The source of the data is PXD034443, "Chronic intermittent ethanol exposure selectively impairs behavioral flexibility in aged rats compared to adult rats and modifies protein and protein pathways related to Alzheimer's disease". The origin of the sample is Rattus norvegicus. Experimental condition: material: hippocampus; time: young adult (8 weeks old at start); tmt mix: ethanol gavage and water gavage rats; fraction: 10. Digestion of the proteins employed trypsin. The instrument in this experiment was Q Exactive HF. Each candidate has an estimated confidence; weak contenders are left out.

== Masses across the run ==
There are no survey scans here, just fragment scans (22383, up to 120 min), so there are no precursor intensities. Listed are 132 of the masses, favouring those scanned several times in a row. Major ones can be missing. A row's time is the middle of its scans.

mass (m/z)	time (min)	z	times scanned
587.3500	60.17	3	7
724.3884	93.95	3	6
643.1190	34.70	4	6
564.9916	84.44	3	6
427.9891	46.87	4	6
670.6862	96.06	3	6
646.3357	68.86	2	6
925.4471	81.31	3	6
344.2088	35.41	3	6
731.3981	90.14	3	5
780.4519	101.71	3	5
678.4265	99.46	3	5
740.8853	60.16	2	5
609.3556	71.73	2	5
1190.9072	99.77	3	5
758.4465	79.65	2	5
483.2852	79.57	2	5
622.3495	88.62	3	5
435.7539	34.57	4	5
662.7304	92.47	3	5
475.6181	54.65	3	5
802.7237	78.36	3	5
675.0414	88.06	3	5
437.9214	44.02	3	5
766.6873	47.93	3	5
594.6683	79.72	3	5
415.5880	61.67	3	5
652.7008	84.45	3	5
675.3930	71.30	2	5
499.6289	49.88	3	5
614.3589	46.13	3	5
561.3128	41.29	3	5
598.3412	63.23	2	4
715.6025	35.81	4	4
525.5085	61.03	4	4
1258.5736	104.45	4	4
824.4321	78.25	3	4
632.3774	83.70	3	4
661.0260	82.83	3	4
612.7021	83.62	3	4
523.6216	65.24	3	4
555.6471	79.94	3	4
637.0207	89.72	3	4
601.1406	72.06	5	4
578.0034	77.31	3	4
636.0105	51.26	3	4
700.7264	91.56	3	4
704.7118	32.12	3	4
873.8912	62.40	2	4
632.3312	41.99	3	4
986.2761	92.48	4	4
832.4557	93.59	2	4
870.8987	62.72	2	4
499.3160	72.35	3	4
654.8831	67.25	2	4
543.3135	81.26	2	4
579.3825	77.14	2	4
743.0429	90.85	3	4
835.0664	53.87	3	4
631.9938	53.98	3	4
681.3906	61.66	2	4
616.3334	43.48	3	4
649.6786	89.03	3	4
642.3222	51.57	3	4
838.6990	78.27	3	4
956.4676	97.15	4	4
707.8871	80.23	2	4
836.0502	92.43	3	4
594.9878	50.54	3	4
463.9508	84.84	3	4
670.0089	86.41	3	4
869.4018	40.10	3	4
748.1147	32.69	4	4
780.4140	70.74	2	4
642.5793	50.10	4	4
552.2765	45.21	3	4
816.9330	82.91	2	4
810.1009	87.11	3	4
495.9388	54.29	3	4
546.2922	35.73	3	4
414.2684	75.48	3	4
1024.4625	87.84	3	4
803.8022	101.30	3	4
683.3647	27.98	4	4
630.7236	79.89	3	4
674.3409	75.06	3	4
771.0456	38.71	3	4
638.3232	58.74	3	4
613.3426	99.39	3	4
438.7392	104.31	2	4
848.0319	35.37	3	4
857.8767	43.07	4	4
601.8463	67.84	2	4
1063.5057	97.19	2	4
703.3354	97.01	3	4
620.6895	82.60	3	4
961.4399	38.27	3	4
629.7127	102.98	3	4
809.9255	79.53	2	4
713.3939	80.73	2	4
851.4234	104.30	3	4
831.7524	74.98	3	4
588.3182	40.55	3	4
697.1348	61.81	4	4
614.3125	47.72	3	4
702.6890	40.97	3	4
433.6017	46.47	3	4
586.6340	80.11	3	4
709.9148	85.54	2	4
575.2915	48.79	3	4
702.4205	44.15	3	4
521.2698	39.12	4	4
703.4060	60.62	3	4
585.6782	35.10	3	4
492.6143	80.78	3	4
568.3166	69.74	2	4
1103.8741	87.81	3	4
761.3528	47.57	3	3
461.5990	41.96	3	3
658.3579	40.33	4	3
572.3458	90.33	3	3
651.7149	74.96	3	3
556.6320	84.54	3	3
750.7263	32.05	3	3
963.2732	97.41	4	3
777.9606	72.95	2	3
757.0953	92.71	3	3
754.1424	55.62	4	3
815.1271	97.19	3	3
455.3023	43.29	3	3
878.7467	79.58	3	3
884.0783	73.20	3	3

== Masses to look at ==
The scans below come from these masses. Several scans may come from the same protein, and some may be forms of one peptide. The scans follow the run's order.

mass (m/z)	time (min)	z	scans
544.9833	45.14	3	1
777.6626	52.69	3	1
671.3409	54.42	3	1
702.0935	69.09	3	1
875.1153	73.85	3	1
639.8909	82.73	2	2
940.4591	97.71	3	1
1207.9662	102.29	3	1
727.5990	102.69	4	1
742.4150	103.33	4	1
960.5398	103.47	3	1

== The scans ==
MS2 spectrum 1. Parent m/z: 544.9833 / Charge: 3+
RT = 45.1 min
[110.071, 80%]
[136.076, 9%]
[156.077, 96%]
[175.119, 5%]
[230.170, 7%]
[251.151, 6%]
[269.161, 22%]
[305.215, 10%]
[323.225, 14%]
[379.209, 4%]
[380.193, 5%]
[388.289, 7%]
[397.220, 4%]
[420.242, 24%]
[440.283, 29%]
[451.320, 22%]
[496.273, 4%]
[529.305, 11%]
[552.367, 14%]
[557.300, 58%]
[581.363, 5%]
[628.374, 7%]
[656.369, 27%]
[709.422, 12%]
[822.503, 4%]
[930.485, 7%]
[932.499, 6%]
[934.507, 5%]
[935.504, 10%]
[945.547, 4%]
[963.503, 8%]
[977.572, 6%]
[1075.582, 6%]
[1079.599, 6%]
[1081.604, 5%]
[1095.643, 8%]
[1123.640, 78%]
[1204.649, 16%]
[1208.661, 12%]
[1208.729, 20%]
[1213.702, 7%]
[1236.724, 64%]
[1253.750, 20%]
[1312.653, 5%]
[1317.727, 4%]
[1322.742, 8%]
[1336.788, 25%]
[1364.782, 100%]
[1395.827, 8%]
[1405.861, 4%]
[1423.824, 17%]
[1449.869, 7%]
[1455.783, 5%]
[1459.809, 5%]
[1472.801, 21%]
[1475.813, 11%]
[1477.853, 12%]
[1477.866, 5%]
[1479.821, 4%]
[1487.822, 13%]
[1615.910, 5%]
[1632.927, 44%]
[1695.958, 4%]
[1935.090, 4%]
Peptide matches: no confident match

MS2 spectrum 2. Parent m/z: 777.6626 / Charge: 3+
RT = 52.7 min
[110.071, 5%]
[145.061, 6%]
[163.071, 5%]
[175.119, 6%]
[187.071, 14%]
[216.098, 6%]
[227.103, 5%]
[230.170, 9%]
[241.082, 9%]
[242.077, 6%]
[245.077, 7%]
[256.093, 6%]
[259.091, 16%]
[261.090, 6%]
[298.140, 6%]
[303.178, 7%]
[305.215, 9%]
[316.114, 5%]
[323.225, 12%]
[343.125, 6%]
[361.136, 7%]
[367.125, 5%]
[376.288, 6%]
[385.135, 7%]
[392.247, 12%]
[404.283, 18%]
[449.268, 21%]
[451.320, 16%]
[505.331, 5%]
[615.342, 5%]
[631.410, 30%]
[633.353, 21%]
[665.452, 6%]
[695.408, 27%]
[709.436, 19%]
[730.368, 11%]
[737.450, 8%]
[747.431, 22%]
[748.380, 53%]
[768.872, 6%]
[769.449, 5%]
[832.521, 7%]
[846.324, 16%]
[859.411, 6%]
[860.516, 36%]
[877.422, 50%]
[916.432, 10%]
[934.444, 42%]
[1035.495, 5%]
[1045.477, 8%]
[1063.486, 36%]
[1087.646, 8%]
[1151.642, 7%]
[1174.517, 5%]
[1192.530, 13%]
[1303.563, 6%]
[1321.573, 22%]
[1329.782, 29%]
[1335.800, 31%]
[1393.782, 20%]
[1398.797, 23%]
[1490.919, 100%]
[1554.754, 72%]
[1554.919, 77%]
Peptide matches:
1. (+304.21)-SGPSDEGEEEMEDGTVTNGS 0.99
From: Small nuclear ribonucleoprotein polypeptide A' (Snrpa1, A0A8I6AMZ5)
Marked peaks:
m/z 145.06: y2-H2O
m/z 163.07: y2
m/z 305.22: whole tag
m/z 316.11: int(EGE)
m/z 361.14: y4-NH3
m/z 392.25: b1
m/z 449.27: b2
m/z 615.34: b4-H2O
m/z 633.35: b4
m/z 730.37: b5-H2O
m/z 748.38: b5
m/z 859.41: b6-H2O
m/z 877.42: b6
m/z 916.43: b7-H2O
m/z 934.44: b7
m/z 1035.50: a8
m/z 1045.48: b8-H2O
m/z 1063.49: b8
m/z 1174.52: b9-H2O
m/z 1192.53: b9
m/z 1303.56: b10-H2O
m/z 1321.57: b10

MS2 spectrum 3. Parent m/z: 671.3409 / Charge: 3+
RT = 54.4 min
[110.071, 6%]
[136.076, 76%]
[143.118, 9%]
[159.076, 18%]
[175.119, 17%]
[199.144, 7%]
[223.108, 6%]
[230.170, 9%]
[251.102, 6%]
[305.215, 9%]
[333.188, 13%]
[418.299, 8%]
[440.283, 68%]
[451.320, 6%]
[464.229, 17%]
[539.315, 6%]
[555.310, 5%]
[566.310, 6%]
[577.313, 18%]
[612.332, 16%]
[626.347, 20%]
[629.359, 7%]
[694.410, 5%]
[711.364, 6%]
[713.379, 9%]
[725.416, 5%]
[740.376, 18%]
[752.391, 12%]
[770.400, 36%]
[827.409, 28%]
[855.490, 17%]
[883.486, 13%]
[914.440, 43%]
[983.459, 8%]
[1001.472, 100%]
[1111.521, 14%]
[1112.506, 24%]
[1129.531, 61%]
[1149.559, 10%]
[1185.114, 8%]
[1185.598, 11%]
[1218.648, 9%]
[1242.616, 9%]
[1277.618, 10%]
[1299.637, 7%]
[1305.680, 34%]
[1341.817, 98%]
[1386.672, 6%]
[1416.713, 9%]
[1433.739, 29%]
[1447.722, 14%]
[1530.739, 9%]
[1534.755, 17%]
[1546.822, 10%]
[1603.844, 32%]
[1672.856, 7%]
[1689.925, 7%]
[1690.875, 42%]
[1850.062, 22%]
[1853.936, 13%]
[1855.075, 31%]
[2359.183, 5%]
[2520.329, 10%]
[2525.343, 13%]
Peptide matches:
1. (+304.21)-SAYSGLQSSSYLMSAR 0.98
From: Neurofilament light polypeptide (Nefl, P19527)
Marked peaks:
m/z 136.08: imm. Y
m/z 159.08: int(SA)
m/z 175.12: y1
m/z 223.11: int(YS-CO)
m/z 251.10: int(YS)
m/z 305.22: whole tag
m/z 333.19: y3
m/z 464.23: y4
m/z 577.31: y5
m/z 626.35: b3
m/z 713.38: b4
m/z 740.38: y6
m/z 752.39: b5-H2O
m/z 770.40: b5
m/z 827.41: y7
m/z 855.49: a6
m/z 883.49: b6
m/z 914.44: y8
m/z 983.46: y9-H2O
m/z 1001.47: y9
m/z 1111.52: y10-H2O
m/z 1112.51: y10-NH3
m/z 1129.53: y10
m/z 1185.60: b9
m/z 1242.62: y11
m/z 1299.64: y12
m/z 1386.67: y13

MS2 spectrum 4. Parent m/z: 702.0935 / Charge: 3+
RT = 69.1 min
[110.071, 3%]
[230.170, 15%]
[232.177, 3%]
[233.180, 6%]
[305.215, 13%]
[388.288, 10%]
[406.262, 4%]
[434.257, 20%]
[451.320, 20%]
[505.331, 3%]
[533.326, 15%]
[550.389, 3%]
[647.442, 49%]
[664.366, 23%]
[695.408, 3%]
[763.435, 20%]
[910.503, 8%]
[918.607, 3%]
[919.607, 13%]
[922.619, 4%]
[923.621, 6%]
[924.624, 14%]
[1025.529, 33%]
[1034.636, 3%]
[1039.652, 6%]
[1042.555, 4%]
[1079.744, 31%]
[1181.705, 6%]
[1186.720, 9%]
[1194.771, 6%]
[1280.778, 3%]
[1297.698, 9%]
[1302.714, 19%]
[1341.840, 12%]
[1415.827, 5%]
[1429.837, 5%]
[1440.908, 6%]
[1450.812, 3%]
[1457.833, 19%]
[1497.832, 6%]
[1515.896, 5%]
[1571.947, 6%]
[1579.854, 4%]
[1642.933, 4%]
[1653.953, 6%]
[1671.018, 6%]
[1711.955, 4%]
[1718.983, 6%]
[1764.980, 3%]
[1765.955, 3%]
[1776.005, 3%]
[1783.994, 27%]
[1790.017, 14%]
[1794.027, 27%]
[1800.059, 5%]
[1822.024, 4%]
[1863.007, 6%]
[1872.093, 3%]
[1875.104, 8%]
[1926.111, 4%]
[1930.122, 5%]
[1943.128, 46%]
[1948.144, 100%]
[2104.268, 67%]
Peptide matches:
1. (+304.21)-EVMVFDK(+304.21)PVK(+304.21) 0.99
From: Polyamine oxidase (Paox, A0A8I6AEP5)
Marked peaks:
m/z 305.22: whole tag
m/z 406.26: a1
m/z 434.26: b1
m/z 451.32: y1
m/z 505.33: a2
m/z 533.33: b2
m/z 550.39: y2
m/z 647.44: y3
m/z 664.37: b3
m/z 695.41: int(FDK(+304.21))
m/z 763.44: b4
m/z 910.50: b5
m/z 1025.53: b6
m/z 1079.74: y4
m/z 1194.77: y5
m/z 1341.84: y6
m/z 1429.84: a7
m/z 1440.91: y7
m/z 1457.83: b7
m/z 1571.95: y8
m/z 1653.95: b9
m/z 1671.02: y9
m/z 2104.27: prec

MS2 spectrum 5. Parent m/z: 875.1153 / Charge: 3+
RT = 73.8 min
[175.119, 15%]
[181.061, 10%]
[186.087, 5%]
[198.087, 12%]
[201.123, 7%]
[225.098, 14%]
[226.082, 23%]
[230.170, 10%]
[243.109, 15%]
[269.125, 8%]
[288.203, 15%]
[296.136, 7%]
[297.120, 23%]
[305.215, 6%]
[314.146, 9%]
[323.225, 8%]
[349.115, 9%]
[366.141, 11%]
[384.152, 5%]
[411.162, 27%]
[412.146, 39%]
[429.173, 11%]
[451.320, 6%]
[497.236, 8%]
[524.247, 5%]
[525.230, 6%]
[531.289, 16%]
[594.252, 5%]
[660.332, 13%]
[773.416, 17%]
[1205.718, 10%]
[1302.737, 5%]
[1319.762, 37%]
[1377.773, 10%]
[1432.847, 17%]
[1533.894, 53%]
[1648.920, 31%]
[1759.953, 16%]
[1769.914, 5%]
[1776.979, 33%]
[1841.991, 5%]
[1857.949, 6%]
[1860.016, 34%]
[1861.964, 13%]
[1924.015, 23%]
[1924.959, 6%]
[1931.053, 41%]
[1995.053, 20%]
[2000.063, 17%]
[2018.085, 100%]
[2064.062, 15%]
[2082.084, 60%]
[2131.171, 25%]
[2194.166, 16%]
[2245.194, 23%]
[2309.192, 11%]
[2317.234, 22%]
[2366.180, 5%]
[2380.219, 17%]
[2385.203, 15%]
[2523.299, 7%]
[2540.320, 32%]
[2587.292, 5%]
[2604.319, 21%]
Peptide matches:
1. QNADISAM(+15.99)QDTINK(+304.21)LENELR 0.99
From: Neurofilament light polypeptide (Nefl, P19527)
Marked peaks:
m/z 175.12: y1
m/z 186.09: int(NA)
m/z 201.12: int(IS)
m/z 225.10: b2-H2O
m/z 226.08: b2-NH3
m/z 243.11: b2
m/z 288.20: y2
m/z 296.14: b3-H2O
m/z 297.12: b3-NH3
m/z 305.22: whole tag
m/z 314.15: b3
m/z 411.16: b4-H2O
m/z 412.15: b4-NH3
m/z 429.17: b4
m/z 524.25: b5-H2O
m/z 525.23: b5-NH3
m/z 531.29: y4
m/z 660.33: y5
m/z 773.42: y6
m/z 1205.72: y7
m/z 1302.74: y8-NH3
m/z 1319.76: y8
m/z 1432.85: y9
m/z 1533.89: y10
m/z 1648.92: y11
m/z 1759.95: y12-NH3
m/z 1776.98: y12
m/z 1860.02: y13-CH4SO
m/z 1924.02: y13
m/z 1931.05: y14-CH4SO
m/z 1995.05: y14
m/z 2018.09: y15-CH4SO
m/z 2064.06: y15-H2O
m/z 2082.08: y15
m/z 2131.17: y16-CH4SO
m/z 2317.23: y18-CH4SO

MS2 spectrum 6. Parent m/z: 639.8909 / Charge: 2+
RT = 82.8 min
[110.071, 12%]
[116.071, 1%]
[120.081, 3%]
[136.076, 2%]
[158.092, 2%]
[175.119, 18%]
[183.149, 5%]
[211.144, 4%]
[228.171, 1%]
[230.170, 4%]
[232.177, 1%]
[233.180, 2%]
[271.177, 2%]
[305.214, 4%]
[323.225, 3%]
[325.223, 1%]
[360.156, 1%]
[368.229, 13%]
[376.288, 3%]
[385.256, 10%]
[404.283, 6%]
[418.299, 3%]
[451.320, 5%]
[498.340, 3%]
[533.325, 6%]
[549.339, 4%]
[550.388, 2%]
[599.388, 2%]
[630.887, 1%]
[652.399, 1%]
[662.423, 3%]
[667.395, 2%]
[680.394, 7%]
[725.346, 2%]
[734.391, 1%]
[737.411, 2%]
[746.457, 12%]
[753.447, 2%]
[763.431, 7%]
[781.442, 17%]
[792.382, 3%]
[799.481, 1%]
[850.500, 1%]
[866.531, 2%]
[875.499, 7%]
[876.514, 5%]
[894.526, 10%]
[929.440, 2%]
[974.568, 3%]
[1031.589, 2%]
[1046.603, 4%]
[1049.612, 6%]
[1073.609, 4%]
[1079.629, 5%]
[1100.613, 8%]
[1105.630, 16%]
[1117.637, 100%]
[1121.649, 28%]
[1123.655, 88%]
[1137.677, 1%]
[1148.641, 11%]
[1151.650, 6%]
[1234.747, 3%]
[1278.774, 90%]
Peptide matches:
1. (+304.21)-VEFTIPLR 0.99
From: Dpy-19 like C-mannosyltransferase 3 (Dpy19l3, D4A9G5)
Marked peaks:
m/z 120.08: imm. F
m/z 158.09: y1-NH3
m/z 175.12: y1
m/z 271.18: y2-NH3
m/z 305.21: whole tag
m/z 368.23: y3-NH3
m/z 376.29: a1
m/z 385.26: y3
m/z 404.28: b1
m/z 498.34: y4
m/z 533.33: b2
m/z 599.39: y5
m/z 630.89: prec-H2O++
m/z 652.40: a3
m/z 680.39: b3
m/z 746.46: y6
m/z 753.45: a4
m/z 763.43: b4-H2O
m/z 781.44: b4
m/z 866.53: a5
m/z 875.50: y7
m/z 876.51: b5-H2O
m/z 894.53: b5
m/z 1278.77: prec

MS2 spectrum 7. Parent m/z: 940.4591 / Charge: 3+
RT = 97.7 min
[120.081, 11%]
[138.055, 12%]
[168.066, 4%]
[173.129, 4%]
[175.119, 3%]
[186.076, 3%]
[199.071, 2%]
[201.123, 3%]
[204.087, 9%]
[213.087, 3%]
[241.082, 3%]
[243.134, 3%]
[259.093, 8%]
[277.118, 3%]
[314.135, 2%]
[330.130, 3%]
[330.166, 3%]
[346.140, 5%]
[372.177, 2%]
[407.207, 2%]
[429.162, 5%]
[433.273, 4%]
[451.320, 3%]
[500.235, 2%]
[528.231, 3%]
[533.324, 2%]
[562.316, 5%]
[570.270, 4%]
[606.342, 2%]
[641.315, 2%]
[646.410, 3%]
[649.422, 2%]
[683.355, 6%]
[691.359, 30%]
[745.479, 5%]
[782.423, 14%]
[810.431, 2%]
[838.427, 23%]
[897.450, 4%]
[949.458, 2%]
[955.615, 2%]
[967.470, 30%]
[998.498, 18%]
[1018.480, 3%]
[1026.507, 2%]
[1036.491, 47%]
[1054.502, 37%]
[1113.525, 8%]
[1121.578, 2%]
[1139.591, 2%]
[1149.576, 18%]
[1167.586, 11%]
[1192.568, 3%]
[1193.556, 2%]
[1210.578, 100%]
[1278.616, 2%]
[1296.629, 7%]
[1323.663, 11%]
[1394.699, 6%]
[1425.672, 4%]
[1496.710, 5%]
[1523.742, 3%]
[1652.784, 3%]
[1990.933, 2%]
Peptide matches:
1. (+304.21)-QEEFESIEEALPDTDVLYMTR 0.99
From: Multifunctional protein CAD (Cad, A0A8I5ZMM2)
Marked peaks:
m/z 120.08: imm. F
m/z 173.13: int(SI-CO)
m/z 175.12: y1
m/z 201.12: int(SI)
m/z 213.09: int(PD)
m/z 241.08: int(EE-H2O)
m/z 243.13: int(IE)
m/z 259.09: int(EE)
m/z 277.12: int(EF)
m/z 314.14: int(PDT)
m/z 330.13: int(EEA)
m/z 330.17: int(ESI)
m/z 372.18: int(IEE)
m/z 407.21: y3
m/z 429.16: int(PDTD)
m/z 433.27: b1
m/z 528.23: int(PDTDV)
m/z 562.32: b2
m/z 570.27: y4
m/z 641.32: int(PDTDVL)
m/z 683.36: y5
m/z 691.36: b3
m/z 782.42: y6
m/z 810.43: a4
m/z 838.43: b4
m/z 897.45: y7
m/z 949.46: b5-H2O
m/z 967.47: b5
m/z 998.50: y8
m/z 1026.51: a6
m/z 1036.49: b6-H2O
m/z 1054.50: b6
m/z 1113.53: y9
m/z 1139.59: a7
m/z 1149.58: b7-H2O
m/z 1167.59: b7
m/z 1192.57: y10-H2O
m/z 1193.56: y10-NH3
m/z 1210.58: y10
m/z 1278.62: b8-H2O
m/z 1296.63: b8
m/z 1323.66: y11
m/z 1394.70: y12
m/z 1425.67: b9
m/z 1496.71: b10
m/z 1523.74: y13
m/z 1652.78: y14

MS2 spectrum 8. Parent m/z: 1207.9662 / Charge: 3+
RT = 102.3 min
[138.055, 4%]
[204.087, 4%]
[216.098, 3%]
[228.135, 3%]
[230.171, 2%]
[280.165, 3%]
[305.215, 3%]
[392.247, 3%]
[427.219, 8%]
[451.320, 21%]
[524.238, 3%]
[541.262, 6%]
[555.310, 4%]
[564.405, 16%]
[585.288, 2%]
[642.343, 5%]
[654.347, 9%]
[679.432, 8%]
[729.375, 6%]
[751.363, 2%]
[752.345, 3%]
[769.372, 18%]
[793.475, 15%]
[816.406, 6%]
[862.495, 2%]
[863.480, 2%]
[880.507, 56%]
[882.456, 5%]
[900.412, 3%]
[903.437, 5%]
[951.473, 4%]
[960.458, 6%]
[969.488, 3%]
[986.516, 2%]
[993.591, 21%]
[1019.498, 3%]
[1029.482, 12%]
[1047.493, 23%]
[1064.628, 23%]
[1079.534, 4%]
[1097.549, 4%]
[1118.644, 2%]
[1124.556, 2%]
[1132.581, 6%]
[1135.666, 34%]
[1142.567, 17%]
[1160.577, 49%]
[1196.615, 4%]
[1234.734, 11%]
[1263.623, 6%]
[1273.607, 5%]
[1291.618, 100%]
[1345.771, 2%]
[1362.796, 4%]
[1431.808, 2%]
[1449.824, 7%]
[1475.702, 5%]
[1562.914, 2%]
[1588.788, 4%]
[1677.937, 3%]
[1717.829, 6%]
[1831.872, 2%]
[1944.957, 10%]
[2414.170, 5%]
Peptide matches:
1. (+304.21)-SYSSSSGSLMPSLENLDLSQVAAISNDLK(+304.21) 0.99
From: Neurofilament light polypeptide (Nefl, P19527)
Marked peaks:
m/z 216.10: int(SQ)
m/z 228.14: int(NL)
m/z 305.22: whole tag
m/z 392.25: b1
m/z 427.22: int(PSLE)
m/z 451.32: y1
m/z 541.26: int(PSLEN)
m/z 555.31: b2
m/z 564.41: y2
m/z 642.34: b3
m/z 654.35: int(PSLENL)
m/z 679.43: y3
m/z 729.38: b4
m/z 793.48: y4
m/z 816.41: b5
m/z 862.50: y5-H2O
m/z 863.48: y5-NH3
m/z 880.51: y5
m/z 903.44: b6
m/z 960.46: b7
m/z 993.59: y6
m/z 1019.50: a8
m/z 1029.48: b8-H2O
m/z 1047.49: b8
m/z 1064.63: y7
m/z 1118.64: y8-NH3
m/z 1132.58: a9
m/z 1135.67: y8
m/z 1142.57: b9-H2O
m/z 1160.58: b9
m/z 1234.73: y9
m/z 1263.62: a10
m/z 1273.61: b10-H2O
m/z 1291.62: b10
m/z 1345.77: y10-NH3
m/z 1362.80: y10
m/z 1431.81: y11-H2O
m/z 1449.82: y11
m/z 1475.70: b12
m/z 1562.91: y12
m/z 1588.79: b13
m/z 1677.94: y13
m/z 1717.83: b14
m/z 1831.87: b15
m/z 1944.96: b16

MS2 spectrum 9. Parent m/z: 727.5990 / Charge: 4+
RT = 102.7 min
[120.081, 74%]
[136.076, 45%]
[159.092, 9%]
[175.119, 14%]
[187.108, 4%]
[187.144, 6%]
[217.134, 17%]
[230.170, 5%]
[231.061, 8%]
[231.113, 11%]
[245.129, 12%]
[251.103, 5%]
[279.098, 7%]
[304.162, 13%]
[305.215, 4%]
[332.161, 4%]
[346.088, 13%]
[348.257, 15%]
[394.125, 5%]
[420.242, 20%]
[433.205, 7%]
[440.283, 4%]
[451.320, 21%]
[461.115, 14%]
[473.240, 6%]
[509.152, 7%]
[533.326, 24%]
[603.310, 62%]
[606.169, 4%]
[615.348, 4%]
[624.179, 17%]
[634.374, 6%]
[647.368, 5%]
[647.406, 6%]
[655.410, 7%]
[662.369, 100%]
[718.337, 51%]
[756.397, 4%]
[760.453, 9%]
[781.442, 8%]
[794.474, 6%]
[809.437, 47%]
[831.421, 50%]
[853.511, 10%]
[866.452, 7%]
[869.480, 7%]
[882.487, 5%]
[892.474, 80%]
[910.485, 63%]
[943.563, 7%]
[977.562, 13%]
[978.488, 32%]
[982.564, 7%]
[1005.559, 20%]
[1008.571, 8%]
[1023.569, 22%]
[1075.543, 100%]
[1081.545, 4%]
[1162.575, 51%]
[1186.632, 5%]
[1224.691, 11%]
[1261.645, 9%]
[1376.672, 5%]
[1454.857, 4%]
Peptide matches:
1. (+304.21)-DLEFTIYDDDDVSPFLDGLEER 0.99
From: Proteasome subunit alpha type-1 (Psma1, P18420)
Marked peaks:
m/z 120.08: imm. F
m/z 136.08: imm. Y
m/z 175.12: y1
m/z 187.11: int(VS)
m/z 217.13: int(PF-CO)
m/z 231.06: int(DD)
m/z 245.13: int(PF)
m/z 251.10: int(YD-CO)
m/z 279.10: int(YD)
m/z 304.16: y2
m/z 305.22: whole tag
m/z 332.16: int(SPF)
m/z 346.09: int(DDD)
m/z 394.13: int(YDD)
m/z 420.24: b1
m/z 433.21: y3
m/z 461.12: int(DDDD)
m/z 473.24: int(PFLD)
m/z 509.15: int(YDDD)
m/z 533.33: b2
m/z 603.31: y5
m/z 634.37: a3
m/z 662.37: b3
m/z 718.34: y6
m/z 781.44: a4
m/z 809.44: b4
m/z 831.42: y7
m/z 882.49: a5
m/z 892.47: b5-H2O
m/z 910.49: b5
m/z 978.49: y8
m/z 1005.56: b6-H2O
m/z 1023.57: b6
m/z 1075.54: y9
m/z 1162.58: y10
m/z 1186.63: b7
m/z 1261.65: y11
m/z 1376.67: y12

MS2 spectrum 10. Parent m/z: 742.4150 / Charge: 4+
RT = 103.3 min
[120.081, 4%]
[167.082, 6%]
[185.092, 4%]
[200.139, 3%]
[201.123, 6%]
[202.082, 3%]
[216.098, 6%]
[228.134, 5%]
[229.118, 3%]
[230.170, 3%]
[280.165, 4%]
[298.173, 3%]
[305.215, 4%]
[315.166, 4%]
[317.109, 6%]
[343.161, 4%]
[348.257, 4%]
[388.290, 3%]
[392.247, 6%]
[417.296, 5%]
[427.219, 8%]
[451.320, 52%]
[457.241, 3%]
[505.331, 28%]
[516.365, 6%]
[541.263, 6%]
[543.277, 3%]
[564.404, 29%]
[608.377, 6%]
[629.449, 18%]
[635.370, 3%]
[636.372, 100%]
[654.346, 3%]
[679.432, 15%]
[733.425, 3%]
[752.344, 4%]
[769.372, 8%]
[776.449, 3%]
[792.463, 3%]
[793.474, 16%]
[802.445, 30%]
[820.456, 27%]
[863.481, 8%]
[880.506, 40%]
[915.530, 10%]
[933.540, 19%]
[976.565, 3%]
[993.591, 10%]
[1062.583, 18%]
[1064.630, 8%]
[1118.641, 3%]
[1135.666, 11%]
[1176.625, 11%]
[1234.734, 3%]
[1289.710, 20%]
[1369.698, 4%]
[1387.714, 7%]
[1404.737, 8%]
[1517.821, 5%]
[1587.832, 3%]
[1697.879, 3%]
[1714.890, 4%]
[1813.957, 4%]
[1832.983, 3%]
Relative to scan 8, the neutral mass is about 655.25 Da lighter. Recurring here: that scan's y2, y3, y4, y5, y6, y7, y8 and y9. Moved by the same mass: scan 8's b9 to 505.33 (b2 here), b10 to 636.37 (b3 here), b12 to 820.46 (b5 here), b13 to 933.54 (b6 here), b14 to 1062.58 (b7 here).
Peptide matches:
1. (+304.21)-SLMPSLENLDLSQVAAISNDLK(+304.21) 0.99
From: Neurofilament light polypeptide (Nefl, P19527)
Marked peaks:
m/z 167.08: int(PS-H2O)
m/z 185.09: int(PS)
m/z 200.14: int(NL-CO)
m/z 201.12: int(SL)
m/z 202.08: int(SN)
m/z 216.10: int(SQ)
m/z 228.13: int(NL)
m/z 229.12: int(LD)
m/z 305.22: whole tag
m/z 315.17: int(SQV)
m/z 317.11: int(SND)
m/z 343.16: int(NLD)
m/z 392.25: b1
m/z 427.22: int(PSLE)
m/z 451.32: y1
m/z 505.33: b2
m/z 541.26: int(PSLEN)
m/z 564.40: y2
m/z 608.38: a3
m/z 636.37: b3
m/z 654.35: int(PSLENL)
m/z 679.43: y3
m/z 733.43: b4
m/z 776.45: y4-NH3
m/z 792.46: a5
m/z 793.47: y4
m/z 802.45: b5-H2O
m/z 820.46: b5
m/z 863.48: y5-NH3
m/z 880.51: y5
m/z 915.53: b6-H2O
m/z 933.54: b6
m/z 976.57: y6-NH3
m/z 993.59: y6
m/z 1062.58: b7
m/z 1064.63: y7
m/z 1118.64: y8-NH3
m/z 1135.67: y8
m/z 1176.63: b8
m/z 1234.73: y9
m/z 1289.71: b9
m/z 1387.71: b10-NH3
m/z 1404.74: b10
m/z 1517.82: b11
m/z 1587.83: b12-NH3
m/z 1714.89: b13-H2O
m/z 1813.96: b14-H2O

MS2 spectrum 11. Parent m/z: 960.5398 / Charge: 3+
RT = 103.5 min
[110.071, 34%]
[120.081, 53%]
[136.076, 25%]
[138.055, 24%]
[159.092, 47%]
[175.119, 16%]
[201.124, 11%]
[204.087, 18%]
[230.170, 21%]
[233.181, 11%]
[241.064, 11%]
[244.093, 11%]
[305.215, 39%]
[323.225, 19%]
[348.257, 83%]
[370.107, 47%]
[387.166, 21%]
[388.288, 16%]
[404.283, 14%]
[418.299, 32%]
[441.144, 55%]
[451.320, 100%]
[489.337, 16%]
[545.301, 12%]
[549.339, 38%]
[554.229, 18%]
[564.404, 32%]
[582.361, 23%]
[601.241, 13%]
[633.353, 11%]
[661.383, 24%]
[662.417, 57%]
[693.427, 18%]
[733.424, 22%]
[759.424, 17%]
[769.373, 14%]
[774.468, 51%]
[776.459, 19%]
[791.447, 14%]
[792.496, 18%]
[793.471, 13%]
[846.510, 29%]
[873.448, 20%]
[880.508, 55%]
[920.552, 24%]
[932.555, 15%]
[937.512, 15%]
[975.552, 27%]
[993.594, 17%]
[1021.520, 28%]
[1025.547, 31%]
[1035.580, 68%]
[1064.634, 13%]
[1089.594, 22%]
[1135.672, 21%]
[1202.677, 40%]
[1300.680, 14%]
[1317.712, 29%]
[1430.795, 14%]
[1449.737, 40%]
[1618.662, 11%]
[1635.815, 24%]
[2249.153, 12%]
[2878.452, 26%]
Compared with scan 10, this peptide measures about 87.03 Da lighter. Recurring here: scan 10's y1, y2, y4, y5, y6, y7 and y8. Shifted by that mass: that scan's b2 to 418.30 (b1 here), b3 to 549.34 (b2 here), b5 to 733.42 (b4 here), b6 to 846.51 (b5 here), b7 to 975.55 (b6 here).
Peptide matches:
1. (+304.21)-LMPSLENLDLSQVAAISNDLK(+304.21) 0.99
From: Neurofilament light polypeptide (Nefl, P19527)
Marked peaks:
m/z 305.22: whole tag
m/z 418.30: b1
m/z 451.32: y1
m/z 549.34: b2
m/z 564.40: y2
m/z 733.42: b4
m/z 793.47: y4
m/z 846.51: b5
m/z 880.51: y5
m/z 975.55: b6
m/z 993.59: y6
m/z 1064.63: y7
m/z 1089.59: b7
m/z 1135.67: y8
m/z 1202.68: b8
m/z 1300.68: b9-NH3
m/z 1317.71: b9
m/z 1430.80: b10

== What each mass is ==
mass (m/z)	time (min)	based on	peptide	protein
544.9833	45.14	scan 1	unassigned	-
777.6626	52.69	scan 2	(+304.21)-SGPSDEGEEEMEDGTVTNGS	Snrpa1
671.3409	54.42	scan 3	(+304.21)-SAYSGLQSSSYLMSAR	Nefl
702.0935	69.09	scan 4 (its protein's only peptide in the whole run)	(+304.21)-EVMVFDK(+304.21)PVK(+304.21)	Paox (rests on one peptide)
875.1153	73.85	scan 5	QNADISAM(+15.99)QDTINK(+304.21)LENELR	Nefl
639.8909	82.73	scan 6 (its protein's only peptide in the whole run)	(+304.21)-VEFTIPLR	Dpy19l3 (rests on one peptide)
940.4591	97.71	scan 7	(+304.21)-QEEFESIEEALPDTDVLYMTR	Cad
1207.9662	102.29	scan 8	(+304.21)-SYSSSSGSLMPSLENLDLSQVAAISNDLK(+304.21)	Nefl
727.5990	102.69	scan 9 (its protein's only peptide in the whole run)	(+304.21)-DLEFTIYDDDDVSPFLDGLEER	Psma1 (rests on one peptide)
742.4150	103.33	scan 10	(+304.21)-SLMPSLENLDLSQVAAISNDLK(+304.21)	Nefl
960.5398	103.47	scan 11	(+304.21)-LMPSLENLDLSQVAAISNDLK(+304.21)	Nefl

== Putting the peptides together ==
- Scans 3, 5, 8, 10 and 11: 5 peptides of Neurofilament light polypeptide (Nefl, P19527). These scans cover residues 56-84, 341-360 and 423-438 of its 542 residues.